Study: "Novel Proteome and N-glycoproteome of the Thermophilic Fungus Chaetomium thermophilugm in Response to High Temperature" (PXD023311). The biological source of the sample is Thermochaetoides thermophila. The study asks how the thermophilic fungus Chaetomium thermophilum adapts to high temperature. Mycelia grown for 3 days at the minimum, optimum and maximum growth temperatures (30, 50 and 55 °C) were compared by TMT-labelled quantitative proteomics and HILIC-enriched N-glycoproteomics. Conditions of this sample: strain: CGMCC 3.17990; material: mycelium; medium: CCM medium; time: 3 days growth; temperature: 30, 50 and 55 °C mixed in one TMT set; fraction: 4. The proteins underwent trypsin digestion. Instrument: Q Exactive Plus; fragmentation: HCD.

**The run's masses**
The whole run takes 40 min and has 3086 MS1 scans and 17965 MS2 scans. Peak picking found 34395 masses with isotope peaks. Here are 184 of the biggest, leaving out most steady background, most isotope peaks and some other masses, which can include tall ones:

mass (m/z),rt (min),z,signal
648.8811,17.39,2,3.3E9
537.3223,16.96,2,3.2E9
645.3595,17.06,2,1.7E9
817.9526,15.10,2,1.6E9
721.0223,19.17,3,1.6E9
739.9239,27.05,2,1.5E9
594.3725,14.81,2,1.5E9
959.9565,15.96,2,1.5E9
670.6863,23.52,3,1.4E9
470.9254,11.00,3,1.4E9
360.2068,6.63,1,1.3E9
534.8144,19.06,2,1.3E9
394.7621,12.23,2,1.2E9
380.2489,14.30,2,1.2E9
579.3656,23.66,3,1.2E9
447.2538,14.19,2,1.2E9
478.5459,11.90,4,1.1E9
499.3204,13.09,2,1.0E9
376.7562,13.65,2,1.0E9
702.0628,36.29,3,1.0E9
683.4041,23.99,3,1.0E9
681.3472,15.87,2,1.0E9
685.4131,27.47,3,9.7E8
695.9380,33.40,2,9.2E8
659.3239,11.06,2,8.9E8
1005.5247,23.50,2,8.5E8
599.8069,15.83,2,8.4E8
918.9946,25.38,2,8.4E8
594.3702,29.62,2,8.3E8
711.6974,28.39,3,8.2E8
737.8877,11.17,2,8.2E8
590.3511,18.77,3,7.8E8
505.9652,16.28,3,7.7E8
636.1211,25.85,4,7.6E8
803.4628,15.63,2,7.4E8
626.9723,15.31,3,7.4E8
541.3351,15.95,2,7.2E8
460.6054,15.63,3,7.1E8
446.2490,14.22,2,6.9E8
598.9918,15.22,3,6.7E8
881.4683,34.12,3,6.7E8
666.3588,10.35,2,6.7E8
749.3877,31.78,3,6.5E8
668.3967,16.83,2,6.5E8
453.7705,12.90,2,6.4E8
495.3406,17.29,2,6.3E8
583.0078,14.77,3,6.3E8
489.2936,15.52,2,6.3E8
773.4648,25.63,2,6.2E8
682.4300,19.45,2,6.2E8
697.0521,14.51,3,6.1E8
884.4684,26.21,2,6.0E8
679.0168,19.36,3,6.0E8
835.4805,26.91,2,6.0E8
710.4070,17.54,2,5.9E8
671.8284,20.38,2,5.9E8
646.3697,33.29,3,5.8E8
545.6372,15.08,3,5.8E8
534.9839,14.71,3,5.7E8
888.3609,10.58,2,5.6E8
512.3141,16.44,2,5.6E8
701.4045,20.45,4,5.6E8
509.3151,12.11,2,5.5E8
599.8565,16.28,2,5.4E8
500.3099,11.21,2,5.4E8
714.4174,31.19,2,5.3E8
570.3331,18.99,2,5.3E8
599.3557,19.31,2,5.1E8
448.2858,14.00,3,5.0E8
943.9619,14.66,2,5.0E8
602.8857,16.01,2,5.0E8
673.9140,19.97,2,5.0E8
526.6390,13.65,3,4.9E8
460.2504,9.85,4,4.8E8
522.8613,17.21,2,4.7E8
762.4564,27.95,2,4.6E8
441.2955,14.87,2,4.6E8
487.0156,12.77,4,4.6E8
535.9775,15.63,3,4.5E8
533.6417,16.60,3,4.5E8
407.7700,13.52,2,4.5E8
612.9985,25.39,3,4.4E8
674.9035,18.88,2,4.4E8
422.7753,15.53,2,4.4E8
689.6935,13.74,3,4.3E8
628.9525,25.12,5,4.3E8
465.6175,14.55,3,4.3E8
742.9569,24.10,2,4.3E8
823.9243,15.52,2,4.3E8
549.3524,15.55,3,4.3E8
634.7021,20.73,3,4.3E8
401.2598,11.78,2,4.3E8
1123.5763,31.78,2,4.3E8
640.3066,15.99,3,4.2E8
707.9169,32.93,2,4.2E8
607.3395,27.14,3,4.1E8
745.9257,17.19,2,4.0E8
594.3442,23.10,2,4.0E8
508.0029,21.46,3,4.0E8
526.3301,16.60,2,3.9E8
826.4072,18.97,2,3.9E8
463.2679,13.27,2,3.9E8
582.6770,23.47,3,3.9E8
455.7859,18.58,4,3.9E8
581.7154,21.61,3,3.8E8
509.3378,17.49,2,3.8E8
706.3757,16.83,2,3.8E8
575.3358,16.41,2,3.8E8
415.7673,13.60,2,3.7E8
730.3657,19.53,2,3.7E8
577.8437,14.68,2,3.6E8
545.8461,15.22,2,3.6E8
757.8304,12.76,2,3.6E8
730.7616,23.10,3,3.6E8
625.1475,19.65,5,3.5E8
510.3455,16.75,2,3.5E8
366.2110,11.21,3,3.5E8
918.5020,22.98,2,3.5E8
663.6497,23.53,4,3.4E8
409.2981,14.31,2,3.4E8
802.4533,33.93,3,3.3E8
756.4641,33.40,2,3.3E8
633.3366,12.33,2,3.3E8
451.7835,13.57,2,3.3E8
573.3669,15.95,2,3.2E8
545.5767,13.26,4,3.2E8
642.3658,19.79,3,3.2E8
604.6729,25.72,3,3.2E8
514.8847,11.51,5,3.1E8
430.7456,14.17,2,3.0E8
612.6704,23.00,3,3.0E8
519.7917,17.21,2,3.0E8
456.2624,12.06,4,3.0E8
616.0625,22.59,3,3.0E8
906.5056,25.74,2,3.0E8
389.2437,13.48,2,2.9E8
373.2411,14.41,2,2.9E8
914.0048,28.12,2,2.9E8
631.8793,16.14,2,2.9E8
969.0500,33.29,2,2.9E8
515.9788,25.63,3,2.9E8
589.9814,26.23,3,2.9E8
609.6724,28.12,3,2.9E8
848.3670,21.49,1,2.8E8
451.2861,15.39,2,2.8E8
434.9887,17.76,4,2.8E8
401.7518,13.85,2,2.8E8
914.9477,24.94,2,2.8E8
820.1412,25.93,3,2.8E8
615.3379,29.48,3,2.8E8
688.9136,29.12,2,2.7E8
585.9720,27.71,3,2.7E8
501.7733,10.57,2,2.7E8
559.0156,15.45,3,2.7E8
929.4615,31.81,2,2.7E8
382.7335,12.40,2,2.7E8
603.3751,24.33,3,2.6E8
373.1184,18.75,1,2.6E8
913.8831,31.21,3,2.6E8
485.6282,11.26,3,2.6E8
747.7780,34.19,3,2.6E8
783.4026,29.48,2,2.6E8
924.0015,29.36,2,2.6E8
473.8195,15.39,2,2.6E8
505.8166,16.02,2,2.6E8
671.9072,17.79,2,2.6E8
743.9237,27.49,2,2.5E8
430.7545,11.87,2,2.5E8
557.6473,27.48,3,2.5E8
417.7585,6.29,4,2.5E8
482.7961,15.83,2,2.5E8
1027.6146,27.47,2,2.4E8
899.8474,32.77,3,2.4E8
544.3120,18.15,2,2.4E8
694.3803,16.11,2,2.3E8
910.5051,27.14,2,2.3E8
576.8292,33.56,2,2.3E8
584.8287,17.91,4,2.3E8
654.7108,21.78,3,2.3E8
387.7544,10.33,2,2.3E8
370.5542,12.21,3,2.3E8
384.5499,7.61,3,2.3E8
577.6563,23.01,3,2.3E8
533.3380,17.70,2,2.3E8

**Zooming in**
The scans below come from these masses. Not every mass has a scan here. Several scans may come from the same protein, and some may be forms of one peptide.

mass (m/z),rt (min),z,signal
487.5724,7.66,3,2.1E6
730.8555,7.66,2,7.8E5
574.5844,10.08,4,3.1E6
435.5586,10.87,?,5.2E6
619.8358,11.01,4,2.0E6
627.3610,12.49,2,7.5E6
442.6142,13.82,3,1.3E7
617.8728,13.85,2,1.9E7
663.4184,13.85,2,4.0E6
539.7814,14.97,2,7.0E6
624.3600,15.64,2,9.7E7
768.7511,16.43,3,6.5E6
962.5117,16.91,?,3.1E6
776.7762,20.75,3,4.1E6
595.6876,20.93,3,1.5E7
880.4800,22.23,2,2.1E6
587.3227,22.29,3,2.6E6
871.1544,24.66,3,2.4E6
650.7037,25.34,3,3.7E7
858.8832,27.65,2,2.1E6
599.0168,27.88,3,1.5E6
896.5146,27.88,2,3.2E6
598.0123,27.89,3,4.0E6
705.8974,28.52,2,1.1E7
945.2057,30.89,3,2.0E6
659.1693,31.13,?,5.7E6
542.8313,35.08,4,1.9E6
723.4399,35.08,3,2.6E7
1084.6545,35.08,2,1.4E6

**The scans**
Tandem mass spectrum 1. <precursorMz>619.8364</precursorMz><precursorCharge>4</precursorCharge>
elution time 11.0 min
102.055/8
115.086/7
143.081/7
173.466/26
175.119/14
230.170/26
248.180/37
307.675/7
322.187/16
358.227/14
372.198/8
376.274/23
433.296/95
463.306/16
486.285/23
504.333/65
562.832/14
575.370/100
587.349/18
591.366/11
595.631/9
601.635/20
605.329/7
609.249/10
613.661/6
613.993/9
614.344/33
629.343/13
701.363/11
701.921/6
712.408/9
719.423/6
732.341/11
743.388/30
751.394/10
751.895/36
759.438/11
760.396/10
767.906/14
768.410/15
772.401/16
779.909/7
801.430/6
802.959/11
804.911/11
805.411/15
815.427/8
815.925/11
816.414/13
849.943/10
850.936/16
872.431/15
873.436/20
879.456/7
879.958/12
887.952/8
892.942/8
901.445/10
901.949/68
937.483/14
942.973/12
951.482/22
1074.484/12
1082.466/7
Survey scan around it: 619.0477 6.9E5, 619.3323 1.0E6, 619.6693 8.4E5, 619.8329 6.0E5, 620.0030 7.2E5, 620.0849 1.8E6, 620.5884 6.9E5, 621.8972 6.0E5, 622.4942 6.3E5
Peak labels:
m/z 376.27: y1+ +K(+229.16)
m/z 433.30: y2+ +G
m/z 504.33: y3+ +A
m/z 575.37: y4+ +A
m/z 701.92: y10++
m/z 759.44: y11++ +D
m/z 802.96: y12++ +S
m/z 358.23: b1+ +(+229.16)-Q
m/z 486.29: b2+ +Q
m/z 614.34: b3+ +Q
m/z 743.39: b4+ +E
m/z 872.43: b5+ +E
m/z 1074.48: b7+ +SD
m/z 751.90: b9++ +AK(+229.16)
m/z 816.41: b10++ +E
m/z 873.44: b11++ +N
m/z 901.95: b12++ +G
m/z 951.48: b13++ +V
m/z 892.94: b12-H2O++
m/z 942.97: b13-NH3++
m/z 115.09: internal-AA-CO
m/z 143.08: internal-AA
m/z 102.06: Imm-E
m/z 230.17: cleaved tag
Proposed peptide: (+229.16)-QQQEESDAK(+229.16)ENGVAAGK(+229.16)
Conf.: 99%

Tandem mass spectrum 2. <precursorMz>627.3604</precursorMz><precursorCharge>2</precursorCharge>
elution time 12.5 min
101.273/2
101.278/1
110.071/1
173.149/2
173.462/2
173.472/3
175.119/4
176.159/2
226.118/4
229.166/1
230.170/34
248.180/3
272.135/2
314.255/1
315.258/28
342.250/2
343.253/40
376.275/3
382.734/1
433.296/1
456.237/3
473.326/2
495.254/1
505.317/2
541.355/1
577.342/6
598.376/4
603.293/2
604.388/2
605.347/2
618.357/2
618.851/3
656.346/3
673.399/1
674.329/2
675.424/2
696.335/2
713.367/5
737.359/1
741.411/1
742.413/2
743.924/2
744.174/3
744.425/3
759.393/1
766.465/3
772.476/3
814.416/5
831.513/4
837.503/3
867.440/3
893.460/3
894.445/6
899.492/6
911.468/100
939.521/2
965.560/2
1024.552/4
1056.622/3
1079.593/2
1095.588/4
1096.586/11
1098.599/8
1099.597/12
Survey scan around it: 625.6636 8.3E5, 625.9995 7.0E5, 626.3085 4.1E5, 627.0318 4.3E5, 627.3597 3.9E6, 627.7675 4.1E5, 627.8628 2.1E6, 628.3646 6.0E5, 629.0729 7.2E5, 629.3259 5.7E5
Peak labels:
m/z 175.12: y1+ +R
m/z 656.35: y6+
m/z 713.37: y7+ +G
m/z 814.42: y8+ +T
m/z 911.47: y9+ +P
m/z 456.24: y9++
m/z 343.25: b1+ +(+229.16)-I
m/z 541.36: b3+ +PT
m/z 598.38: b4+ +G
m/z 766.47: b6+ +PA
m/z 837.50: b7+ +A
m/z 965.56: b8+ +Q
m/z 1079.59: b9+ +N
m/z 272.14: y2-NH3+
m/z 696.34: y7-NH3+
m/z 893.46: y9-H2O+
m/z 894.45: y9-NH3+
m/z 315.26: a1+
m/z 618.36: prec-H2O++
m/z 618.85: prec-NH3++
m/z 226.12: internal-GPA
m/z 495.25: internal-PTGPAA
m/z 230.17: cleaved tag
Proposed peptide: (+229.16)-IPTGPAAQNR
Conf.: 99%

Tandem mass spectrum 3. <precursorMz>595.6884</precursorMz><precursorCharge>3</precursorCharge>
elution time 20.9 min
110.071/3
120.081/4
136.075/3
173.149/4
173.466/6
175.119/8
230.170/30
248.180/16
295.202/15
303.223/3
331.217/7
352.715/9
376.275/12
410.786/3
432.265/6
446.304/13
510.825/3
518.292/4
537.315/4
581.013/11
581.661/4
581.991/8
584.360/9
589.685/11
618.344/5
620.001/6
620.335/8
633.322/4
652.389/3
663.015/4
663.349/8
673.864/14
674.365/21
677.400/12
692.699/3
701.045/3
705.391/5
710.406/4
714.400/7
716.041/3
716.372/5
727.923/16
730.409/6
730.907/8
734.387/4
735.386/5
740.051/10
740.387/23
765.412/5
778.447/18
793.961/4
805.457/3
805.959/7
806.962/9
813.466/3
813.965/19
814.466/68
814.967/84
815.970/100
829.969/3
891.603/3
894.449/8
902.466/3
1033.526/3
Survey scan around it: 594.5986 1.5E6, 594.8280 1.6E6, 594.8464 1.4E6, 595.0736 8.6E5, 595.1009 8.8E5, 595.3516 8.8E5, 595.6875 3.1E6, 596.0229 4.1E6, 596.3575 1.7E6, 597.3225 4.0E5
Peak labels:
m/z 376.28: y1+ +K(+229.16)
m/z 410.79: y3++ +SK(+229.16)
m/z 891.60: y4+ +A
m/z 446.30: y4++
m/z 510.83: y5++ +E
m/z 584.36: y6++ +F
m/z 677.40: y7++ +W
m/z 727.92: y8++ +T
m/z 331.22: b1+ +(+229.16)-T
m/z 432.27: b2+ +T
m/z 618.34: b3+ +W
m/z 765.41: b4+ +F
m/z 894.45: b5+ +E
m/z 705.39: b8++ +ASK(+229.16)
m/z 303.22: a1+
m/z 589.69: prec-H2O+++
m/z 120.08: Imm-F
m/z 230.17: cleaved tag
Proposed peptide: (+229.16)-TTWFEASK(+229.16)K(+229.16)
Conf.: 99%

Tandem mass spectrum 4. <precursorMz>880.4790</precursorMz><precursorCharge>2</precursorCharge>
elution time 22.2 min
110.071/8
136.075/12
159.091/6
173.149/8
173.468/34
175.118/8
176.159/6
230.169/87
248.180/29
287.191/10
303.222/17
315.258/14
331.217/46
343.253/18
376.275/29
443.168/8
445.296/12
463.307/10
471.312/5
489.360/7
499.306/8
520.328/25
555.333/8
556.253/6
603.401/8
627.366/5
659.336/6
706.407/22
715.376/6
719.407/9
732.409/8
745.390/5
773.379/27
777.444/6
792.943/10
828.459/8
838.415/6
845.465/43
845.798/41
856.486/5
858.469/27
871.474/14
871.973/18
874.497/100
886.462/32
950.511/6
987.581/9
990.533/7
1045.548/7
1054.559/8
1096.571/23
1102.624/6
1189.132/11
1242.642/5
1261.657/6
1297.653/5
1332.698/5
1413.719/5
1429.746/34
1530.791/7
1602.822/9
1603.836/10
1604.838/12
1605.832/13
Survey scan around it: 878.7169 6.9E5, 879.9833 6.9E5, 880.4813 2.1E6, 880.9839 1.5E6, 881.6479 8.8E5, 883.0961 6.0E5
Peak labels:
m/z 376.28: y1+ +K(+229.16)
m/z 463.31: y2+ +S
m/z 520.33: y3+ +G
m/z 706.41: y4+ +W
m/z 777.44: y5+ +A
m/z 874.50: y6+ +P
m/z 987.58: y7+ +L
m/z 1261.66: y9+ +C(+57.02)N
m/z 1332.70: y10+ +A
m/z 1429.75: y11+ +P
m/z 715.38: y11++
m/z 331.22: b1+ +(+229.16)-T
m/z 499.31: b3+ +PA
m/z 659.34: b4+ +C(+57.02)
m/z 773.38: b5+ +N
m/z 886.46: b6+ +L
m/z 1054.56: b8+ +PA
m/z 1297.65: b10+ +WG
m/z 445.30: y2-H2O+
m/z 856.49: y6-H2O+
m/z 303.22: a1+
m/z 471.31: a3+
m/z 745.39: a5+
m/z 858.47: a6+
m/z 871.47: prec-H2O++
m/z 871.97: prec-NH3++
m/z 443.17: internal-PAC(+57.02)N
m/z 556.25: internal-PAC(+57.02)NL
m/z 159.09: Imm-W
m/z 230.17: cleaved tag
Proposed peptide: (+229.16)-TPAC(+57.02)NLPAWGSK(+229.16)
Conf.: 99%

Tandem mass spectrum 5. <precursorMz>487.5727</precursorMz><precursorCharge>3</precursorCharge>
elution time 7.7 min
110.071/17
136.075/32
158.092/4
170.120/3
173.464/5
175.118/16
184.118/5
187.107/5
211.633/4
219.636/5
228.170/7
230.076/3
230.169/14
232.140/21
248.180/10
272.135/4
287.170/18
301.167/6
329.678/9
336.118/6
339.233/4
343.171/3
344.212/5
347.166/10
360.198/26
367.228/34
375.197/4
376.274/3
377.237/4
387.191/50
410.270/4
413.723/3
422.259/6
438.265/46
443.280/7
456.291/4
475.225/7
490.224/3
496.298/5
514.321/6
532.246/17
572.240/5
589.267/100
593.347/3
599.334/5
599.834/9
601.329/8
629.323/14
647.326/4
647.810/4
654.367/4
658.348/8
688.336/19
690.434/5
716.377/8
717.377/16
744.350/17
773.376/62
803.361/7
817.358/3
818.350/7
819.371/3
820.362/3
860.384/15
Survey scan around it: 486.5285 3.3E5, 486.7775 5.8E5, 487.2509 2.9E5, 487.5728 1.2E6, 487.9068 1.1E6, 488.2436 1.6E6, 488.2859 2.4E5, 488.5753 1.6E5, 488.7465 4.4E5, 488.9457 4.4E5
Peak labels:
m/z 175.12: y1+ +R
m/z 360.20: y3+ +AN
m/z 475.23: y4+ +D
m/z 532.25: y5+ +G
m/z 589.27: y6+ +G
m/z 688.34: y7+ +V
m/z 803.36: y8+ +D
m/z 860.38: y9+ +G
m/z 367.23: b1+ +(+229.16)-H
m/z 184.12: b1++
m/z 438.27: b2+ +A
m/z 219.64: b2++
m/z 601.33: b3+ +Y
m/z 301.17: b3++
m/z 658.35: b4+ +G
m/z 329.68: b4++
m/z 773.38: b5+ +D
m/z 387.19: b5++
m/z 158.09: y1-NH3+
m/z 272.14: y2-NH3+
m/z 343.17: y3-NH3+
m/z 572.24: y6-NH3+
m/z 339.23: a1+
m/z 410.27: a2+
m/z 230.08: internal-GGD
m/z 336.12: internal-YGD
m/z 110.07: Imm-H
m/z 136.08: Imm-Y
m/z 230.17: cleaved tag
Proposed peptide: (+229.16)-HAYGDVGGDANR
Conf.: 99%

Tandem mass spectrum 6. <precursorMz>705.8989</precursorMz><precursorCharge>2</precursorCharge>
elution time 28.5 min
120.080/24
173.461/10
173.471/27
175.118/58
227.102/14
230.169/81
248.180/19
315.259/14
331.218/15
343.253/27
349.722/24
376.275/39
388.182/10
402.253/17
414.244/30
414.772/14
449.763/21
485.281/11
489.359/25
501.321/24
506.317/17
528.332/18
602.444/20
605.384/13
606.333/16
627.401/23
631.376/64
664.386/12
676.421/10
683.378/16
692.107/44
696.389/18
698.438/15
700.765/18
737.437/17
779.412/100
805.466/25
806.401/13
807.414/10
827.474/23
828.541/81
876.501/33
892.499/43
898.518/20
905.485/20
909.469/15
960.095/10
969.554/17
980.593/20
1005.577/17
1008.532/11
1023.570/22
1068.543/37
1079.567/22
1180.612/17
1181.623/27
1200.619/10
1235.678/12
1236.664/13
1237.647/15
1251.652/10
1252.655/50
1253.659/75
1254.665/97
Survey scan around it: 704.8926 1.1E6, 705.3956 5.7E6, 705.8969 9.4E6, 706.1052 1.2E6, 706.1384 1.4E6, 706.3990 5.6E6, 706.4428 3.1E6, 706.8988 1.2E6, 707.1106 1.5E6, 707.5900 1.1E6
Peak labels:
m/z 175.12: y1+ +R
m/z 606.33: y5+
m/z 905.49: y8+ +VAE
m/z 1068.54: y9+ +Y
m/z 343.25: b1+ +(+229.16)-L
m/z 506.32: b2+ +Y
m/z 605.38: b3+ +V
m/z 676.42: b4+ +A
m/z 805.47: b5+ +E
m/z 876.50: b6+ +A
m/z 1023.57: b7+ +F
m/z 315.26: a1+
m/z 120.08: Imm-F
m/z 230.17: cleaved tag
Proposed peptide: (+229.16)-LYVAEAFVNR
Conf.: 98%
Another precursor seems to contribute: (+229.16)-TAVYDLLTER, 2+, precursor 705.39. Ions: b2+ 402.25, b3+ 501.32, y5+ 631.38, b4+ 664.39, b5+ 779.41, b6+ 892.50, y7+ 909.47, b7+ 1005.58, y8+ 1008.53, y9+ 1079.57

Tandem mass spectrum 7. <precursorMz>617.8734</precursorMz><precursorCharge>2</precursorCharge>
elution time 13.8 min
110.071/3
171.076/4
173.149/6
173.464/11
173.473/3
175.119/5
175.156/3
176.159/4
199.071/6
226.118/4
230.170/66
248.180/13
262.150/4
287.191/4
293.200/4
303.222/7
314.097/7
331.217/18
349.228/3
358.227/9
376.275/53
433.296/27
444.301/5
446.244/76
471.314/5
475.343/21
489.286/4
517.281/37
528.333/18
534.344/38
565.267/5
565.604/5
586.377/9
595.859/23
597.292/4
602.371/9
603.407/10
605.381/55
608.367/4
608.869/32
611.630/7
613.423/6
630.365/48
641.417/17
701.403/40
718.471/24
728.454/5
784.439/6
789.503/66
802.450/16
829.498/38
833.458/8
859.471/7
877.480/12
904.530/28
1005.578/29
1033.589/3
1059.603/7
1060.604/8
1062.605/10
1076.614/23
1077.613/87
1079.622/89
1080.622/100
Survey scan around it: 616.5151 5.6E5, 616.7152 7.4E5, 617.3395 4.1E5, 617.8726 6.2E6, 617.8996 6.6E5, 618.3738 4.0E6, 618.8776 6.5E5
Peak labels:
m/z 376.28: y1+ +K(+229.16)
m/z 433.30: y2+ +G
m/z 534.34: y3+ +T
m/z 605.38: y4+ +A
m/z 718.47: y5+ +L
m/z 789.50: y6+ +A
m/z 904.53: y7+ +D
m/z 331.22: b1+ +(+229.16)-T
m/z 446.24: b2+ +D
m/z 517.28: b3+ +A
m/z 630.37: b4+ +L
m/z 701.40: b5+ +A
m/z 802.45: b6+ +T
m/z 859.47: b7+ +G
m/z 784.44: b6-H2O+
m/z 303.22: a1+
m/z 489.29: a3+
m/z 602.37: a4+
m/z 608.87: prec-H2O++
m/z 230.17: cleaved tag
Proposed peptide: (+229.16)-TDALATGK(+229.16)
Conf.: 99%

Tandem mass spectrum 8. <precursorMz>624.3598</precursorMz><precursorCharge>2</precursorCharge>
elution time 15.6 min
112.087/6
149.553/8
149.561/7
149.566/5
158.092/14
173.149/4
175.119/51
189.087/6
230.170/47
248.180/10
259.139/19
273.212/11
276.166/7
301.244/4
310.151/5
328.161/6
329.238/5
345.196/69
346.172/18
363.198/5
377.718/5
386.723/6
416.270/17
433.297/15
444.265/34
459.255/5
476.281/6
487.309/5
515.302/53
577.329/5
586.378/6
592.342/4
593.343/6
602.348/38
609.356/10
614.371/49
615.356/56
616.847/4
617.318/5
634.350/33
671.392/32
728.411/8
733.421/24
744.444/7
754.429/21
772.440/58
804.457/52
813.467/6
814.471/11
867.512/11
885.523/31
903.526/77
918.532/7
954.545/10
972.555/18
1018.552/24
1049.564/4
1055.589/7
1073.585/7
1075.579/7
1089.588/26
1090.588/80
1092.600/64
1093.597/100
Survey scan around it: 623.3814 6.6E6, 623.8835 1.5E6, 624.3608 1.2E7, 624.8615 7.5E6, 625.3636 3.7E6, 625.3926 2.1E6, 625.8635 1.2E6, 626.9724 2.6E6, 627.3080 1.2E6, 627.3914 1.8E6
Peak labels:
m/z 175.12: y1+ +R
m/z 276.17: y2+ +T
m/z 363.20: y3+ +S
m/z 476.28: y4+ +L
m/z 577.33: y5+ +T
m/z 634.35: y6+ +G
m/z 733.42: y7+ +V
m/z 804.46: y8+ +A
m/z 903.53: y9+ +V
m/z 345.20: b1+ +(+229.16)-D
m/z 444.27: b2+ +V
m/z 515.30: b3+ +A
m/z 614.37: b4+ +V
m/z 671.39: b5+ +G
m/z 772.44: b6+ +T
m/z 885.52: b7+ +L
m/z 972.56: b8+ +S
m/z 158.09: y1-NH3+
m/z 259.14: y2-NH3+
m/z 346.17: y3-NH3+
m/z 459.26: y4-NH3+
m/z 617.32: y6-NH3+
m/z 754.43: b6-H2O+
m/z 867.51: b7-H2O+
m/z 954.55: b8-H2O+
m/z 1055.59: b9-H2O+
m/z 416.27: a2+
m/z 487.31: a3+
m/z 586.38: a4+
m/z 744.44: a6+
m/z 615.36: prec-H2O++
m/z 189.09: internal-ST
m/z 112.09: Imm-R-NH3
m/z 230.17: cleaved tag
Proposed peptide: (+229.16)-DVAVGTLSTR
Conf.: 99%

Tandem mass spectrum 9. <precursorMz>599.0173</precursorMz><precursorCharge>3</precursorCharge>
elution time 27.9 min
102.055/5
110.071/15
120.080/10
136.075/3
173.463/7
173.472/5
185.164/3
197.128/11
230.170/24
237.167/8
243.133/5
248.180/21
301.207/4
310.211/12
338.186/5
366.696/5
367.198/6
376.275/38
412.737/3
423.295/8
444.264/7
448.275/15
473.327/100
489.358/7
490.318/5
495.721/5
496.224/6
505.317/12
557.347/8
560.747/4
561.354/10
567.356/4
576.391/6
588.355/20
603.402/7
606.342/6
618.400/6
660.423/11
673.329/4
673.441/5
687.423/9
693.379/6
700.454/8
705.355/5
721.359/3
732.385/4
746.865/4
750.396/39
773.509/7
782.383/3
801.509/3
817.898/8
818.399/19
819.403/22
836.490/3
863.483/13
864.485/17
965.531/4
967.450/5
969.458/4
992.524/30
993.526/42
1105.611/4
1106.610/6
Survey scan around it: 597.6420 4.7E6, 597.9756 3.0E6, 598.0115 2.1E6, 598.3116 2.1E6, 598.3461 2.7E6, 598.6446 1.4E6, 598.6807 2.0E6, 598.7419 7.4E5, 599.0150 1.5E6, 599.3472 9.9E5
Peak labels:
m/z 376.28: y1+ +K(+229.16)
m/z 473.33: y2+ +P
m/z 237.17: y2++
m/z 588.36: y3+ +D
m/z 687.42: y4+ +V
m/z 448.28: b2+ +(+229.16)-FA
m/z 606.34: b4+ +SA
m/z 693.38: b5+ +S
m/z 750.40: b6+ +G
m/z 863.48: b7+ +L
m/z 992.52: b8+ +E
m/z 1105.61: b9+ +L
m/z 732.39: b6-H2O+
m/z 243.13: internal-LE
m/z 102.06: Imm-E
m/z 120.08: Imm-F
m/z 230.17: cleaved tag
m/z 864.49: b7+ M+1
m/z 993.53: b8+ M+1
m/z 1106.61: b9+ M+1
Proposed peptide: (+229.16)-FASASGLELVDPK(+229.16) as its M+3 isotope
Conf.: 99%

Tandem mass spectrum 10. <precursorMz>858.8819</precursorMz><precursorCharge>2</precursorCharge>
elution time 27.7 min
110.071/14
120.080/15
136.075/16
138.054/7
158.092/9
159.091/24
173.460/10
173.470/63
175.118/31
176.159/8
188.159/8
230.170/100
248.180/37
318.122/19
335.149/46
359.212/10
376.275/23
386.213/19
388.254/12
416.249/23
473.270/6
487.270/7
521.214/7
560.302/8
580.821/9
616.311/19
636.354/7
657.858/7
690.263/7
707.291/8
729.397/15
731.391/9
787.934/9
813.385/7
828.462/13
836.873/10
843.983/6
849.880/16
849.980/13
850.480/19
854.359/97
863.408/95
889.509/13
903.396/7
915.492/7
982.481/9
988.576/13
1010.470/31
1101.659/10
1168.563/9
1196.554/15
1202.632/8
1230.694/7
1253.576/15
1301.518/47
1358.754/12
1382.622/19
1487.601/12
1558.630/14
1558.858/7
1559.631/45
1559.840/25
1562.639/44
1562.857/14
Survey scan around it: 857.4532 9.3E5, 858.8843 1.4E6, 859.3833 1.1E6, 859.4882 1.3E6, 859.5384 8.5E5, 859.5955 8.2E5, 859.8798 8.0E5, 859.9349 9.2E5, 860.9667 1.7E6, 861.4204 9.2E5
Peak labels:
m/z 175.12: y1+ +R
m/z 335.15: y2+ +C(+57.02)
m/z 521.21: y4+ +GE
m/z 707.29: y5+ +W
m/z 854.36: y6+ +F
m/z 1301.52: y11+
m/z 416.25: b1+ +(+229.16)-W
m/z 473.27: b2+ +G
m/z 560.30: b3+ +S
m/z 863.41: b6+ +STD
m/z 1010.47: b7+ +F
m/z 1196.55: b8+ +W
m/z 1253.58: b9+ +G
m/z 1382.62: b10+ +E
m/z 158.09: y1-NH3+
m/z 318.12: y2-NH3+
m/z 690.26: y5-NH3+
m/z 388.25: a1+
m/z 982.48: a7+
m/z 1168.56: a8+
m/z 849.88: prec-H2O++
m/z 120.08: Imm-F
m/z 159.09: Imm-W
m/z 230.17: cleaved tag
Proposed peptide: (+229.16)-WGSSTDFWGEC(+57.02)R
Conf.: 99%

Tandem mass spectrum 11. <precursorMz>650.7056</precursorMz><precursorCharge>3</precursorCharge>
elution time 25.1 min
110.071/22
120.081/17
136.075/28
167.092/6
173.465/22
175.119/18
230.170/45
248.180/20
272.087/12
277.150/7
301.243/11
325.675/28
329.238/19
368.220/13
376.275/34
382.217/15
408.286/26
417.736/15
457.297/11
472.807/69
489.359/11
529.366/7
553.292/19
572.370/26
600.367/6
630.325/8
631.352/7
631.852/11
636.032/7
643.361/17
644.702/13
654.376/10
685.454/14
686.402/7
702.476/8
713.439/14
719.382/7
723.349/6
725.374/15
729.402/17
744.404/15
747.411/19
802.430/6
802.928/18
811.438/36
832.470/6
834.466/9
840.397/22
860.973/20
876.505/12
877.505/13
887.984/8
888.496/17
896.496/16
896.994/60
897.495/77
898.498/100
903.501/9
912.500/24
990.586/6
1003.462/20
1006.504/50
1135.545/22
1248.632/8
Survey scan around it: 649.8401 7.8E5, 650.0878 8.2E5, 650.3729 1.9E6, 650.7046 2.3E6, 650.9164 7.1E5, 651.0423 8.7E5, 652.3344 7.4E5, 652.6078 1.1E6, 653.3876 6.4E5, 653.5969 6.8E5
Peak labels:
m/z 175.12: y1+ +R
m/z 702.48: y4+ +IGK(+229.16)
m/z 408.29: y5++ +L
m/z 472.81: y6++ +E
m/z 654.38: y9++ +TFD
m/z 747.41: y11++ +GE
m/z 811.44: y12++ +Q
m/z 329.24: b1+ +(+229.16)-V
m/z 457.30: b2+ +Q
m/z 643.36: b4+ +GE
m/z 744.40: b5+ +T
m/z 1006.50: b7+ +FD
m/z 1135.55: b8+ +E
m/z 1248.63: b9+ +L
m/z 888.50: b12++ +IGK(+229.16)
m/z 572.37: y3-NH3+
m/z 685.45: y4-NH3+
m/z 802.43: y12-H2O++
m/z 802.93: y12-NH3++
m/z 301.24: a1+
m/z 644.70: prec-H2O+++
m/z 120.08: Imm-F
m/z 230.17: cleaved tag
Proposed peptide: (+229.16)-VQGETFDELIGK(+229.16)R
Conf.: 99%

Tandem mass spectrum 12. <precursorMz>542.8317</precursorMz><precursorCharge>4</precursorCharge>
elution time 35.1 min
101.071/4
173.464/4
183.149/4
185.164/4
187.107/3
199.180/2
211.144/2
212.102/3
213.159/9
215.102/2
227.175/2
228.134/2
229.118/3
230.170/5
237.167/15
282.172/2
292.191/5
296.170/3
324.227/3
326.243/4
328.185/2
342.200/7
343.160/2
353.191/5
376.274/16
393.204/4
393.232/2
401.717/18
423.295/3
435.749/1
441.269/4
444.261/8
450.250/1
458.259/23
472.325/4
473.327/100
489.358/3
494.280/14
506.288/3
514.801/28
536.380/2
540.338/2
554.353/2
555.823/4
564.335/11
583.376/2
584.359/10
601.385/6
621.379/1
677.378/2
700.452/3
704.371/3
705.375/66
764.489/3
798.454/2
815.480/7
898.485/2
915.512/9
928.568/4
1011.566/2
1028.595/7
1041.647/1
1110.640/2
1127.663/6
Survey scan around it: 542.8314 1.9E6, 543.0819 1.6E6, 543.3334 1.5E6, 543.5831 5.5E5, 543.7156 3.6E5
Peak labels:
m/z 376.27: y1+ +K(+229.16)
m/z 473.33: y2+ +P
m/z 237.17: y2++
m/z 601.39: y3+ +Q
m/z 700.45: y4+ +V
m/z 815.48: y5+ +D
m/z 928.57: y6+ +I
m/z 1041.65: y7+ +I
m/z 393.23: b1+ +(+229.16)-Y
m/z 494.28: b2+ +T
m/z 705.38: b4+ +PN
m/z 915.51: b6+ +PL
m/z 1028.60: b7+ +L
m/z 1127.66: b8+ +V
m/z 583.38: y3-H2O+
m/z 584.36: y3-NH3+
m/z 798.45: y5-NH3+
m/z 898.49: b6-NH3+
m/z 1011.57: b7-NH3+
m/z 1110.64: b8-NH3+
m/z 677.38: a4+
m/z 183.15: internal-PL-CO
m/z 185.16: internal-LV-CO
m/z 187.11: internal-DV-CO
m/z 199.18: internal-LL-CO
m/z 211.14: internal-PL
m/z 212.10: internal-PN
m/z 213.16: internal-LV
m/z 215.10: internal-DV
m/z 227.18: internal-LL
m/z 228.13: internal-VQ
m/z 229.12: internal-ID
m/z 324.23: internal-PLL
m/z 326.24: internal-LLV
m/z 328.19: internal-IDV
m/z 342.20: internal-IID
m/z 343.16: internal-DVQ
m/z 423.30: internal-PLLV
m/z 441.27: internal-VIID
m/z 536.38: internal-PLLVI
m/z 101.07: Imm-Q
m/z 230.17: cleaved tag
Proposed peptide: (+229.16)-YTPNPLLVIIDVQPK(+229.16)
Conf.: 99%

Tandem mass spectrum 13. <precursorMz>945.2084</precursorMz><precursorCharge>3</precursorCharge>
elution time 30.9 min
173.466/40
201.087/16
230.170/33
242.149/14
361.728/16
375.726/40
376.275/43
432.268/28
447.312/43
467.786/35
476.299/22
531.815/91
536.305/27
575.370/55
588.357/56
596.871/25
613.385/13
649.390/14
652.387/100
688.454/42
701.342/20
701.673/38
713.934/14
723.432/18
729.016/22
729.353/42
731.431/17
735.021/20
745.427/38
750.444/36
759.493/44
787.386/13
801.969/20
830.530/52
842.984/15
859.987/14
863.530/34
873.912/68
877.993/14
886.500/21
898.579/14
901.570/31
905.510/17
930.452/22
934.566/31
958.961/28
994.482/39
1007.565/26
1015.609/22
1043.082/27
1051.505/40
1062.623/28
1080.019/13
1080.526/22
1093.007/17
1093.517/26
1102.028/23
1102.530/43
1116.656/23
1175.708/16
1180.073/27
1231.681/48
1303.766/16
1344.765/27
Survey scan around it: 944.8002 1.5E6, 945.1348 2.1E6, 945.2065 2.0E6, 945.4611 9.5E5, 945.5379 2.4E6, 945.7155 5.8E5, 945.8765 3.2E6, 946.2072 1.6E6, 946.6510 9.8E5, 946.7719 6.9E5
Peak labels:
m/z 376.28: y1+ +K(+229.16)
m/z 447.31: y2+ +A
m/z 575.37: y3+ +Q
m/z 688.45: y4+ +L
m/z 759.49: y5+ +A
m/z 830.53: y6+ +A
m/z 901.57: y7+ +A
m/z 1015.61: y8+ +N
m/z 1116.66: y9+ +T
m/z 1231.68: y10+ +D
m/z 1344.77: y11+ +I
m/z 886.50: y14++ +LQW
m/z 613.39: b4+
m/z 750.44: b5+ +H
m/z 375.73: b5++
m/z 863.53: b6+ +L
m/z 432.27: b6++
m/z 934.57: b7+ +A
m/z 467.79: b7++
m/z 1062.62: b8+ +Q
m/z 531.82: b8++
m/z 1175.71: b9+ +L
m/z 588.36: b9++
m/z 1303.77: b10+ +Q
m/z 652.39: b10++
m/z 745.43: b11++ +W
m/z 801.97: b12++ +I
m/z 877.99: y14-NH3++
m/z 242.15: internal-QL
m/z 230.17: cleaved tag
Proposed peptide: (+229.16)-VLNGHLAQLQWIDTNAAALQAK(+229.16)
Conf.: 99%

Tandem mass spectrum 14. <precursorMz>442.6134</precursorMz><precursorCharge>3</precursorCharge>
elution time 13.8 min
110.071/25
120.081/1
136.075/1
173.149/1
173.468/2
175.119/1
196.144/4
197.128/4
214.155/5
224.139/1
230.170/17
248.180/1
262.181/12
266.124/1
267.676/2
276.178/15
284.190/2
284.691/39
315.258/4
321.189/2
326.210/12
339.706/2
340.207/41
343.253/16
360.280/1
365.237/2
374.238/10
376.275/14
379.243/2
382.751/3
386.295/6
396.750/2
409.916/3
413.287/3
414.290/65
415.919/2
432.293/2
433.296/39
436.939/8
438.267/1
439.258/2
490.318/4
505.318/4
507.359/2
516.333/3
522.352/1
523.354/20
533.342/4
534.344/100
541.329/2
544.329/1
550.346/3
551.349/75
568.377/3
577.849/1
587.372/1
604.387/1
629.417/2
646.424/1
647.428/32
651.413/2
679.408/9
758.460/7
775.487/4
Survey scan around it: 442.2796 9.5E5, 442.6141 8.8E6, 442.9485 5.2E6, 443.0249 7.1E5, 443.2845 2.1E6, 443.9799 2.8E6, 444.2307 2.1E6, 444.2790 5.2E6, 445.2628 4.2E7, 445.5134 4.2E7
Peak labels:
m/z 376.28: y1+ +K(+229.16)
m/z 433.30: y2+ +G
m/z 534.34: y3+ +T
m/z 267.68: y3++
m/z 647.43: y4+ +I
m/z 775.49: y5+ +Q
m/z 343.25: b1+ +(+229.16)-L
m/z 414.29: b2+ +A
m/z 551.35: b3+ +H
m/z 276.18: b3++
m/z 679.41: b4+ +Q
m/z 340.21: b4++
m/z 396.75: b5++ +I
m/z 516.33: y3-H2O+
m/z 629.42: y4-H2O+
m/z 758.46: y5-NH3+
m/z 379.24: y5-H2O++
m/z 533.34: b3-H2O+
m/z 438.27: b6-H2O++
m/z 315.26: a1+
m/z 386.30: a2+
m/z 523.35: a3+
m/z 651.41: a4+
m/z 436.94: prec-NH3+++
m/z 266.12: internal-HQ
m/z 110.07: Imm-H
m/z 230.17: cleaved tag
Proposed peptide: (+229.16)-LAHQITGK(+229.16)
Conf.: 99%

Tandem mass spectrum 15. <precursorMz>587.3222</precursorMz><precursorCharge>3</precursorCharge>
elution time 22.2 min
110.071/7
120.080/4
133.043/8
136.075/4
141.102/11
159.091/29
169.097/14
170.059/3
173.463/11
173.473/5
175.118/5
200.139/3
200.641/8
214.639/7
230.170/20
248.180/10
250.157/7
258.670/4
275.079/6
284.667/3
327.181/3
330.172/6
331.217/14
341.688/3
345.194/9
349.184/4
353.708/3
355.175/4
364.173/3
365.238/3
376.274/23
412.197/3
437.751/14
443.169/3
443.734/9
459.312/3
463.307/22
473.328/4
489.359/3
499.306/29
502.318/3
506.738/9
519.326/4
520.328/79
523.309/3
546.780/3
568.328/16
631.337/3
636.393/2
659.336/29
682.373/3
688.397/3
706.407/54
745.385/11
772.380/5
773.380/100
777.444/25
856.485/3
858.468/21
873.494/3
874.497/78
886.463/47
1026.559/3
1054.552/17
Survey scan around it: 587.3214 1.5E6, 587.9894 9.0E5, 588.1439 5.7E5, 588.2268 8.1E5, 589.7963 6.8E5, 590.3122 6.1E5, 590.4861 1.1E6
Same neutral mass as scan 4, in a different charge state and at about the same time. Shared peaks include scan 4's b6+, b8+, y1+, y2+, y3+, y4+, y5+ and y6+.
Peak labels:
m/z 376.27: y1+ +K(+229.16)
m/z 463.31: y2+ +S
m/z 520.33: y3+ +G
m/z 706.41: y4+ +W
m/z 353.71: y4++
m/z 777.44: y5+ +A
m/z 874.50: y6+ +P
m/z 437.75: y6++
m/z 331.22: b1+ +(+229.16)-T
m/z 499.31: b3+ +PA
m/z 659.34: b4+ +C(+57.02)
m/z 773.38: b5+ +N
m/z 886.46: b6+ +L
m/z 1054.55: b8+ +PA
m/z 502.32: y3-H2O+
m/z 688.40: y4-H2O+
m/z 345.19: y4-NH3++
m/z 856.49: y6-H2O+
m/z 745.39: a5+
m/z 858.47: a6+
m/z 1026.56: a8+
m/z 141.10: internal-PA-CO
m/z 169.10: internal-PA
m/z 275.08: internal-C(+57.02)N
m/z 355.18: internal-PAW
m/z 412.20: internal-PAWG
m/z 443.17: internal-PAC(+57.02)N
m/z 133.04: Imm-C(cam)
m/z 159.09: Imm-W
m/z 230.17: cleaved tag
Proposed peptide: (+229.16)-TPAC(+57.02)NLPAWGSK(+229.16)
Conf.: 99%

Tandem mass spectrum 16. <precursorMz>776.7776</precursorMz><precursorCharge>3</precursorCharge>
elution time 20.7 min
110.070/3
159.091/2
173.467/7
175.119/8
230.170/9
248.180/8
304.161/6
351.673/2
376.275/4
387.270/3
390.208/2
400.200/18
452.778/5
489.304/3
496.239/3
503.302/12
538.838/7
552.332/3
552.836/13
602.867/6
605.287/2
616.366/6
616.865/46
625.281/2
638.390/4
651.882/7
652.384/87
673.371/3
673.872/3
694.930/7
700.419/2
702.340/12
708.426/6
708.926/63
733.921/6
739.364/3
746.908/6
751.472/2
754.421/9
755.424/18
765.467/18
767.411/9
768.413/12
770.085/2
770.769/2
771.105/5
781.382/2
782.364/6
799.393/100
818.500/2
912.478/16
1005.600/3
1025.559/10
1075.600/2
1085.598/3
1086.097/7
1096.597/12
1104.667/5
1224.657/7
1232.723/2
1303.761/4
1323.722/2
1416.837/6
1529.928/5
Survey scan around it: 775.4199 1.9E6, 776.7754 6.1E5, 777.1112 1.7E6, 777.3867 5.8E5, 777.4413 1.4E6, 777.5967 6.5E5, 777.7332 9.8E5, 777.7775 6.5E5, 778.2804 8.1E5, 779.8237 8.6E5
Peak labels:
m/z 175.12: y1+ +R
m/z 304.16: y2+ +E
m/z 605.29: y5+ +TAE
m/z 702.34: y6+ +P
m/z 351.67: y6++
m/z 799.39: y7+ +P
m/z 400.20: y7++
m/z 912.48: y8+ +I
m/z 1025.56: y9+ +L
m/z 1096.60: y10+ +A
m/z 1224.66: y11+ +Q
m/z 1323.72: y12+ +V
m/z 452.78: b4++
m/z 1005.60: b5+ +T
m/z 503.30: b5++
m/z 1104.67: b6+ +V
m/z 552.84: b6++
m/z 1232.72: b7+ +Q
m/z 616.87: b7++
m/z 1303.76: b8+ +A
m/z 652.38: b8++
m/z 1416.84: b9+ +L
m/z 708.93: b9++
m/z 1529.93: b10+ +I
m/z 765.47: b10++
m/z 781.38: y7-H2O+
m/z 782.36: y7-NH3+
m/z 768.41: y14-H2O++
m/z 700.42: b9-NH3++
m/z 770.77: prec-H2O+++
m/z 771.11: prec-NH3+++
m/z 496.24: internal-PPTAE
m/z 625.28: internal-PPTAEE
m/z 230.17: cleaved tag
Proposed peptide: (+229.16)-SK(+229.16)TETVQALIPPTAEER
Conf.: 99%

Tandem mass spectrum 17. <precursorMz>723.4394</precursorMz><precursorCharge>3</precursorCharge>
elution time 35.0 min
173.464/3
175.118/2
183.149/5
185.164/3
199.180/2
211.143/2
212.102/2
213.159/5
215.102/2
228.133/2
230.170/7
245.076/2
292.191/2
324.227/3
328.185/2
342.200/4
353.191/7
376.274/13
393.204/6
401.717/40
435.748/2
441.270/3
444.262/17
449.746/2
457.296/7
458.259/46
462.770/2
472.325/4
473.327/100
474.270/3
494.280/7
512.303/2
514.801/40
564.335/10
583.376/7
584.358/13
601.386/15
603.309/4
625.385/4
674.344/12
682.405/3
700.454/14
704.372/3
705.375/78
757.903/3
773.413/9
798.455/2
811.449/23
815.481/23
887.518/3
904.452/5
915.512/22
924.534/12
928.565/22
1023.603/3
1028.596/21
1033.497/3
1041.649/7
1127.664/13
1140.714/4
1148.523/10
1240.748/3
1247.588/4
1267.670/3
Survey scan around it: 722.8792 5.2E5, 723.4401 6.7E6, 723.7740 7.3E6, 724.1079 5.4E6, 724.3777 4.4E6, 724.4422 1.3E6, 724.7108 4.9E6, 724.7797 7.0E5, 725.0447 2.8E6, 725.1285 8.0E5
Same neutral mass as scan 12, in a different charge state and at about the same time. Recurring here: that scan's b8+, y1+, y2+, y3+, y4+, y5+, y6+ and y7+.
Peak labels:
m/z 376.27: y1+ +K(+229.16)
m/z 473.33: y2+ +P
m/z 601.39: y3+ +Q
m/z 700.45: y4+ +V
m/z 815.48: y5+ +D
m/z 928.57: y6+ +I
m/z 1041.65: y7+ +I
m/z 1140.71: y8+ +V
m/z 494.28: b2+ +(+229.16)-YT
m/z 705.38: b4+ +PN
m/z 915.51: b6+ +PL
m/z 1028.60: b7+ +L
m/z 1127.66: b8+ +V
m/z 1240.75: b9+ +I
m/z 583.38: y3-H2O+
m/z 584.36: y3-NH3+
m/z 798.46: y5-NH3+
m/z 887.52: a6+
m/z 183.15: internal-PL-CO
m/z 185.16: internal-LV-CO
m/z 211.14: internal-PL
m/z 212.10: internal-PN
m/z 213.16: internal-LV
m/z 215.10: internal-DV
m/z 228.13: internal-VQ
m/z 324.23: internal-PLL
m/z 328.19: internal-IDV
m/z 342.20: internal-IID
m/z 441.27: internal-VIID
m/z 230.17: cleaved tag
Proposed peptide: (+229.16)-YTPNPLLVIIDVQPK(+229.16)
Conf.: 99%
Another precursor seems to contribute: (+229.16)-VQPAGEIVDEMVAEAVER, 3+, precursor 724.38. Ions: y1+ 175.12, b2+ 457.30, y5+ 603.31, b4+ 625.39, y6+ 674.34, b5+ 682.41, y7+ 773.41, b6+ 811.45, y8+ 904.45, b7+ 924.53, b8+ 1023.60, y9+ 1033.50, y10+ 1148.52, y11+ 1247.59, b10+ 1267.67

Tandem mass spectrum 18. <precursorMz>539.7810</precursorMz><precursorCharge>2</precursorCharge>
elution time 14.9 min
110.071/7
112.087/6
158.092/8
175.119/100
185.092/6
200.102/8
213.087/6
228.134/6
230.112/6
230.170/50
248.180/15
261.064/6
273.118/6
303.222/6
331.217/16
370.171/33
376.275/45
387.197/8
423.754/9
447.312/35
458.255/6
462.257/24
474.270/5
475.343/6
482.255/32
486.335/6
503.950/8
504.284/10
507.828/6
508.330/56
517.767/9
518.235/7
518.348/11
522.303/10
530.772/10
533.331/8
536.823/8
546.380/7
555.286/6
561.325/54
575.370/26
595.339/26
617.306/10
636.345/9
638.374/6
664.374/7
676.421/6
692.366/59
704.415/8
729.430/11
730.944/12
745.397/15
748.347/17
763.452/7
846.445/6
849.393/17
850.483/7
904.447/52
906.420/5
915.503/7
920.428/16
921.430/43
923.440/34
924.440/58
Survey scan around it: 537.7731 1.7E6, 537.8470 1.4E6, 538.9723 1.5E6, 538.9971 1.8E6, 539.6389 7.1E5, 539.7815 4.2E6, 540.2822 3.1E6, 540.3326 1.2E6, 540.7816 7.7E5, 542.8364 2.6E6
Peak labels:
m/z 175.12: y1+ +R
m/z 387.20: y3+ +PD
m/z 518.24: y4+ +M
m/z 617.31: y5+ +V
m/z 748.35: y6+ +M
m/z 331.22: b1+ +(+229.16)-T
m/z 462.26: b2+ +M
m/z 561.33: b3+ +V
m/z 692.37: b4+ +M
m/z 904.45: b6+ +PD
m/z 158.09: y1-NH3+
m/z 273.12: y2-NH3+
m/z 370.17: y3-NH3+
m/z 303.22: a1+
m/z 533.33: a3+
m/z 664.37: a4+
m/z 530.77: prec-H2O++
m/z 112.09: Imm-R-NH3
m/z 230.17: cleaved tag
Proposed peptide: (+229.16)-TMVMPDR
Conf.: 95%

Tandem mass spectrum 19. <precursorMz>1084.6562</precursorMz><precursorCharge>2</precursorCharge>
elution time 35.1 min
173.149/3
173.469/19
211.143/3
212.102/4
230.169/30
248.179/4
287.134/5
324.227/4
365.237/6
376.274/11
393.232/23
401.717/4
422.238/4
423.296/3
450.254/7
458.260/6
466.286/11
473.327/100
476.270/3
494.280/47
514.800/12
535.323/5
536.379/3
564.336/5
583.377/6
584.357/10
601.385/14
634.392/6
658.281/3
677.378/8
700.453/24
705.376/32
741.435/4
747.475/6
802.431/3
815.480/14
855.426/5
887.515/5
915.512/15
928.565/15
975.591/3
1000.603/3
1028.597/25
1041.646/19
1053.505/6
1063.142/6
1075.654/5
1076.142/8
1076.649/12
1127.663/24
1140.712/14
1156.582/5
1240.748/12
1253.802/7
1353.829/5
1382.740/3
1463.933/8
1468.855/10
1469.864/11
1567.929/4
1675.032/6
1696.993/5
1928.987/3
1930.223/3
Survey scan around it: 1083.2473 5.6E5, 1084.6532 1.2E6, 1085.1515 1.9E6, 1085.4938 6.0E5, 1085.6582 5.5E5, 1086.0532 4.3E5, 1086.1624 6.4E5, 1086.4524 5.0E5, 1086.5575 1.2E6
The same neutral mass as scan 12, in a different charge state and at about the same time. The peaks in common include that scan's b8+, y1+, y2+, y3+, y4+, y5+, y6+ and y7+.
Peak labels:
m/z 376.27: y1+ +K(+229.16)
m/z 473.33: y2+ +P
m/z 601.39: y3+ +Q
m/z 700.45: y4+ +V
m/z 815.48: y5+ +D
m/z 928.57: y6+ +I
m/z 1041.65: y7+ +I
m/z 1140.71: y8+ +V
m/z 1253.80: y9+ +L
m/z 1463.93: y11+ +PL
m/z 1675.03: y13+ +PN
m/z 393.23: b1+ +(+229.16)-Y
m/z 494.28: b2+ +T
m/z 705.38: b4+ +PN
m/z 802.43: b5+ +P
m/z 915.51: b6+ +L
m/z 1028.60: b7+ +L
m/z 1127.66: b8+ +V
m/z 1240.75: b9+ +I
m/z 1353.83: b10+ +I
m/z 1468.86: b11+ +D
m/z 1567.93: b12+ +V
m/z 583.38: y3-H2O+
m/z 584.36: y3-NH3+
m/z 476.27: b2-H2O+
m/z 365.24: a1+
m/z 466.29: a2+
m/z 677.38: a4+
m/z 887.52: a6+
m/z 1000.60: a7+
m/z 1075.65: prec-H2O++
m/z 1076.14: prec-NH3++
m/z 211.14: internal-PL
m/z 212.10: internal-PN
m/z 324.23: internal-PLL
m/z 422.24: internal-PNPL
m/z 423.30: internal-PLLV
m/z 535.32: internal-PNPLL
m/z 536.38: internal-PLLVI
m/z 634.39: internal-PNPLLV
m/z 230.17: cleaved tag
m/z 1076.65: prec-NH3++ M+1
m/z 1469.86: b11+ M+1
Proposed peptide: (+229.16)-YTPNPLLVIIDVQPK(+229.16)
Conf.: 99%

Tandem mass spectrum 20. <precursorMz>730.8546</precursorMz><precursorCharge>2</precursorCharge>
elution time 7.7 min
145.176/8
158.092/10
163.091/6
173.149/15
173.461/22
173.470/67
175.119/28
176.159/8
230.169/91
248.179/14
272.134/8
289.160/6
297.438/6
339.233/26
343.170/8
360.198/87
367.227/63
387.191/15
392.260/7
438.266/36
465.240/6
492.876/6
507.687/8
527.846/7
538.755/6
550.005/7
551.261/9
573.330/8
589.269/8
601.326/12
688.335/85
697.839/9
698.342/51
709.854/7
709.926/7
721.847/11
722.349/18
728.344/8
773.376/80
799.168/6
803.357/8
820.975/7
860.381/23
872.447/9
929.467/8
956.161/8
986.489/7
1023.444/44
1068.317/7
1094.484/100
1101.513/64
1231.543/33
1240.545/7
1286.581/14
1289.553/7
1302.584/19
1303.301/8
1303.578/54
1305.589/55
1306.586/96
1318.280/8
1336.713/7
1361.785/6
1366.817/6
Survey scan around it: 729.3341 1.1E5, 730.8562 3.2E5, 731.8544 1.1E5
The same neutral mass as scan 5, at another charge and at about the same time. Recurring here: scan 5's b3+, b5+, y1+, y3+, y6+, y7+, y8+ and y9+.
Peak labels:
m/z 175.12: y1+ +R
m/z 289.16: y2+ +N
m/z 360.20: y3+ +A
m/z 589.27: y6+ +GGD
m/z 688.34: y7+ +V
m/z 803.36: y8+ +D
m/z 860.38: y9+ +G
m/z 1023.44: y10+ +Y
m/z 1094.48: y11+ +A
m/z 367.23: b1+ +(+229.16)-H
m/z 438.27: b2+ +A
m/z 601.33: b3+ +Y
m/z 773.38: b5+ +GD
m/z 872.45: b6+ +V
m/z 929.47: b7+ +G
m/z 465.24: b7++
m/z 986.49: b8+ +G
m/z 1101.51: b9+ +D
m/z 551.26: b9++
m/z 1286.58: b11+ +AN
m/z 158.09: y1-NH3+
m/z 272.13: y2-NH3+
m/z 343.17: y3-NH3+
m/z 339.23: a1+
m/z 573.33: a3+
m/z 721.85: prec-H2O++
m/z 722.35: prec-NH3++
m/z 230.17: cleaved tag
Proposed peptide: (+229.16)-HAYGDVGGDANR
Conf.: 99%

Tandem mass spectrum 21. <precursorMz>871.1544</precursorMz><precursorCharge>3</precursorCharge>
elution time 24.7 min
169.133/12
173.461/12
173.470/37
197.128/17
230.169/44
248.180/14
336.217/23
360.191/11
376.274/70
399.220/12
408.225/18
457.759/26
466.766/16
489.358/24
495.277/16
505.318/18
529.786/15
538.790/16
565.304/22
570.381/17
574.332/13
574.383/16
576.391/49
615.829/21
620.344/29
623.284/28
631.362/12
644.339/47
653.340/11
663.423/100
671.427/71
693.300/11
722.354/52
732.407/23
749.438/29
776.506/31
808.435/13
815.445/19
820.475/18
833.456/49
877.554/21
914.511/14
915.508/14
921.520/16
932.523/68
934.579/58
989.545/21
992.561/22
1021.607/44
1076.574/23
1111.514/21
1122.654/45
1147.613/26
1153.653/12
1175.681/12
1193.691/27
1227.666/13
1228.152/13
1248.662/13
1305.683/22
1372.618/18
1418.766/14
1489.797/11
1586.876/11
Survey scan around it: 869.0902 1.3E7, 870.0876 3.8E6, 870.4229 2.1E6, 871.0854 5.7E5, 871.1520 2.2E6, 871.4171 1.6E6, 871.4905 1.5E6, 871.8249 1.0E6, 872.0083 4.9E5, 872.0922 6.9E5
Peak labels:
m/z 376.27: y1+ +K(+229.16)
m/z 489.36: y2+ +L
m/z 576.39: y3+ +S
m/z 663.42: y4+ +S
m/z 776.51: y5+ +I
m/z 877.55: y6+ +T
m/z 934.58: y7+ +G
m/z 1021.61: y8+ +S
m/z 1122.65: y9+ +T
m/z 1193.69: y10+ +A
m/z 631.36: b5+
m/z 732.41: b6+ +T
m/z 833.46: b7+ +T
m/z 932.52: b8+ +V
m/z 989.55: b9+ +G
m/z 1076.57: b10+ +S
m/z 1147.61: b11+ +A
m/z 1248.66: b12+ +T
m/z 1305.68: b13+ +G
m/z 1418.77: b14+ +L
m/z 1489.80: b15+ +A
m/z 1175.68: y10-H2O+
m/z 815.45: b7-H2O+
m/z 914.51: b8-H2O+
m/z 230.17: cleaved tag
m/z 915.51: b8-H2O+ M+1
Proposed peptide: (+229.16)-TSGVGTTVGSATGLATSGTISSLK(+229.16)
Conf.: 99%

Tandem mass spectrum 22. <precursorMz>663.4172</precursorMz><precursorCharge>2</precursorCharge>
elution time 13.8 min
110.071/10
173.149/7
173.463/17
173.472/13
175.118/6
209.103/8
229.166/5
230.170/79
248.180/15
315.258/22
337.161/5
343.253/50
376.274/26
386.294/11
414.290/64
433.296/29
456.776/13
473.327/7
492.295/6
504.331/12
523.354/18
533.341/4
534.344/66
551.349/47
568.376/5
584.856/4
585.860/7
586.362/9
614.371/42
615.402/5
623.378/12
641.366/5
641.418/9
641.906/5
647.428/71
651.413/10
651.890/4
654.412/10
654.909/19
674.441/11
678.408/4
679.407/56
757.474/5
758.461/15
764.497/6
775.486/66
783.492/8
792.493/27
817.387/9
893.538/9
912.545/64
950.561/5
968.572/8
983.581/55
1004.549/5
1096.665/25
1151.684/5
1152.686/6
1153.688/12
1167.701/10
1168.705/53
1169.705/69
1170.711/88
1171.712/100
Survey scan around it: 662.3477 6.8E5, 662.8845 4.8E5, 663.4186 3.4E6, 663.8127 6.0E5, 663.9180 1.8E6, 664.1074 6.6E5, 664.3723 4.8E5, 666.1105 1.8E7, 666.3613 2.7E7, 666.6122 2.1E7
Same neutral mass as scan 14, at another charge and at about the same time. Shared peaks include scan 14's b2+, b3+, b4+, y1+, y2+, y3+, y4+ and y5+.
Peak labels:
m/z 376.27: y1+ +K(+229.16)
m/z 433.30: y2+ +G
m/z 534.34: y3+ +T
m/z 647.43: y4+ +I
m/z 775.49: y5+ +Q
m/z 912.55: y6+ +H
m/z 456.78: y6++
m/z 983.58: y7+ +A
m/z 492.30: y7++
m/z 343.25: b1+ +(+229.16)-L
m/z 414.29: b2+ +A
m/z 551.35: b3+ +H
m/z 679.41: b4+ +Q
m/z 792.49: b5+ +I
m/z 893.54: b6+ +T
m/z 950.56: b7+ +G
m/z 757.47: y5-H2O+
m/z 758.46: y5-NH3+
m/z 533.34: b3-H2O+
m/z 315.26: a1+
m/z 386.29: a2+
m/z 523.35: a3+
m/z 651.41: a4+
m/z 764.50: a5+
m/z 654.41: prec-H2O++
m/z 654.91: prec-NH3++
m/z 209.10: internal-AH
m/z 337.16: internal-AHQ
m/z 110.07: Imm-H
m/z 230.17: cleaved tag
Proposed peptide: (+229.16)-LAHQITGK(+229.16)
Conf.: 99%

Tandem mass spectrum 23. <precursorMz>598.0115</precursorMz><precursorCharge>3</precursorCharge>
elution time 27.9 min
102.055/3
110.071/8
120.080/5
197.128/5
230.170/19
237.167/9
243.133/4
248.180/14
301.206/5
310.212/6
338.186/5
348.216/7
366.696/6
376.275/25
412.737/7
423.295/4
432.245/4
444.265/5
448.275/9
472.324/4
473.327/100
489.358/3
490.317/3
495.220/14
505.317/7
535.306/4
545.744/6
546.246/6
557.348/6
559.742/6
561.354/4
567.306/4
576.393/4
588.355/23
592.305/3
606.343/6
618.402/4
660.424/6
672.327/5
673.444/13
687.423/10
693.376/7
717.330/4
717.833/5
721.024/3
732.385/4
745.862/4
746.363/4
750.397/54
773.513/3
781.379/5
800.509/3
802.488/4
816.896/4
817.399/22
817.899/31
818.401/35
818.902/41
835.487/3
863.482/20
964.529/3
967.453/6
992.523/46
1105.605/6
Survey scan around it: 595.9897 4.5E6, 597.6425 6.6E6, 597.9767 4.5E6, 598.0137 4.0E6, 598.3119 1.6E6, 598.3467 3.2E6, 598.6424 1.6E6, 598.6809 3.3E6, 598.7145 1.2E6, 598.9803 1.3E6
Peak labels:
m/z 376.28: y1+ +K(+229.16)
m/z 473.33: y2+ +P
m/z 237.17: y2++
m/z 588.36: y3+ +D
m/z 687.42: y4+ +V
m/z 800.51: y5+ +L
m/z 448.28: b2+ +(+229.16)-FA
m/z 535.31: b3+ +S
m/z 606.34: b4+ +A
m/z 693.38: b5+ +S
m/z 750.40: b6+ +G
m/z 863.48: b7+ +L
m/z 992.52: b8+ +E
m/z 1105.61: b9+ +L
m/z 732.39: b6-H2O+
m/z 835.49: a7+
m/z 964.53: a8+
m/z 243.13: internal-LE
m/z 102.06: Imm-E
m/z 120.08: Imm-F
m/z 230.17: cleaved tag
Proposed peptide: (+229.16)-FASASGLELVDPK(+229.16)
Conf.: 99%

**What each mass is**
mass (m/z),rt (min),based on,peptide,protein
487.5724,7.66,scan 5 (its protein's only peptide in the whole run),(+229.16)-HAYGDVGGDANR,DNA primase large subunit (G0SH20) (rests on one peptide)
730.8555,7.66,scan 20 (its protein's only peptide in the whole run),(+229.16)-HAYGDVGGDANR,DNA primase large subunit (G0SH20) (rests on one peptide)
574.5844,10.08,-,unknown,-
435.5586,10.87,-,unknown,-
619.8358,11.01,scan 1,(+229.16)-QQQEESDAK(+229.16)ENGVAAGK(+229.16),26S proteasome regulatory subunit-like protein (G0RY12)
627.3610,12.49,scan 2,(+229.16)-IPTGPAAQNR,GYF domain-containing protein (G0SG34)
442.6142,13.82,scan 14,(+229.16)-LAHQITGK(+229.16),Uncharacterized protein (G0S9T7)
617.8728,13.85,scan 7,(+229.16)-TDALATGK(+229.16),Serine hydrolase-like protein (G0S7J3)
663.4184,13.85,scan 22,(+229.16)-LAHQITGK(+229.16),Uncharacterized protein (G0S9T7)
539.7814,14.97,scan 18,(+229.16)-TMVMPDR,GYF domain-containing protein (G0SG34)
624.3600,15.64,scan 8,(+229.16)-DVAVGTLSTR,26S proteasome regulatory subunit-like protein (G0RY12)
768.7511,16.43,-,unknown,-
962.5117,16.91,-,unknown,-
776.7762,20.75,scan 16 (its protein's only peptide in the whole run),(+229.16)-SK(+229.16)TETVQALIPPTAEER,PWI domain-containing protein (G0S6S4) (rests on one peptide)
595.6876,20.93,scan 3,(+229.16)-TTWFEASK(+229.16)K(+229.16),Serine hydrolase-like protein (G0S7J3)
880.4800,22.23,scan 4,(+229.16)-TPAC(+57.02)NLPAWGSK(+229.16),Putative RNA splicing factor (G0S0H6)
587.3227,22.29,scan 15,(+229.16)-TPAC(+57.02)NLPAWGSK(+229.16),Putative RNA splicing factor (G0S0H6)
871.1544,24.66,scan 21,(+229.16)-TSGVGTTVGSATGLATSGTISSLK(+229.16),Putative RNA splicing factor (G0S0H6)
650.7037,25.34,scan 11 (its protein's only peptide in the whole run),(+229.16)-VQGETFDELIGK(+229.16)R,Xylulose kinase (G0S4E8) (rests on one peptide)
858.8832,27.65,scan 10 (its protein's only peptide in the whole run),(+229.16)-WGSSTDFWGEC(+57.02)R,3-keto-steroid reductase (G0SA28) (rests on one peptide)
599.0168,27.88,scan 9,(+229.16)-FASASGLELVDPK(+229.16) as its M+3 isotope,Putative RNA splicing factor (G0S0H6)
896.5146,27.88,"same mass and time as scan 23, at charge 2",(+229.16)-FASASGLELVDPK(+229.16),Putative RNA splicing factor (G0S0H6)
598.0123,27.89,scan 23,(+229.16)-FASASGLELVDPK(+229.16),Putative RNA splicing factor (G0S0H6)
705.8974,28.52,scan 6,(+229.16)-LYVAEAFVNR,Uncharacterized protein (G0S9T7)
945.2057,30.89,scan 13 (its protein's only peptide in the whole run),(+229.16)-VLNGHLAQLQWIDTNAAALQAK(+229.16),NSP1 (rests on one peptide)
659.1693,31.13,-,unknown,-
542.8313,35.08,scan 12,(+229.16)-YTPNPLLVIIDVQPK(+229.16),26S proteasome regulatory subunit-like protein (G0RY12)
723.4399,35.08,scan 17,(+229.16)-YTPNPLLVIIDVQPK(+229.16),26S proteasome regulatory subunit-like protein (G0RY12)
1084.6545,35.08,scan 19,(+229.16)-YTPNPLLVIIDVQPK(+229.16),26S proteasome regulatory subunit-like protein (G0RY12)

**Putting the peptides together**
- Scans 1, 8, 12, 17 and 19: 3 peptides of 26S proteasome regulatory subunit-like protein (CTHT_0005020, G0RY12, Chaetomium thermophilum). These scans cover residues 124-138, 190-199 and 308-324 of its 353 residues.
- Scans 2 and 18: 2 peptides of GYF domain-containing protein (CTHT_0064880, G0SG34, Chaetomium thermophilum). These scans cover residues 705-711 and 1343-1352 of its 1505 residues.
- Scans 3 and 7: 2 peptides of Serine hydrolase-like protein (CTHT_0028350, G0S7J3, Chaetomium thermophilum). These scans cover residues 216-223 and 244-252 of its 317 residues.
- Scans 4, 9, 15, 21 and 23: 3 peptides of Putative RNA splicing factor (CTHT_0010050, G0S0H6, Chaetomium thermophilum). These scans cover residues 295-306 and 515-551 of its 607 residues.
- Scans 6, 14 and 22: 2 peptides of Uncharacterized protein (CTHT_0047130, G0S9T7, Chaetomium thermophilum). These scans cover residues 186-193 and 271-280 of its 350 residues.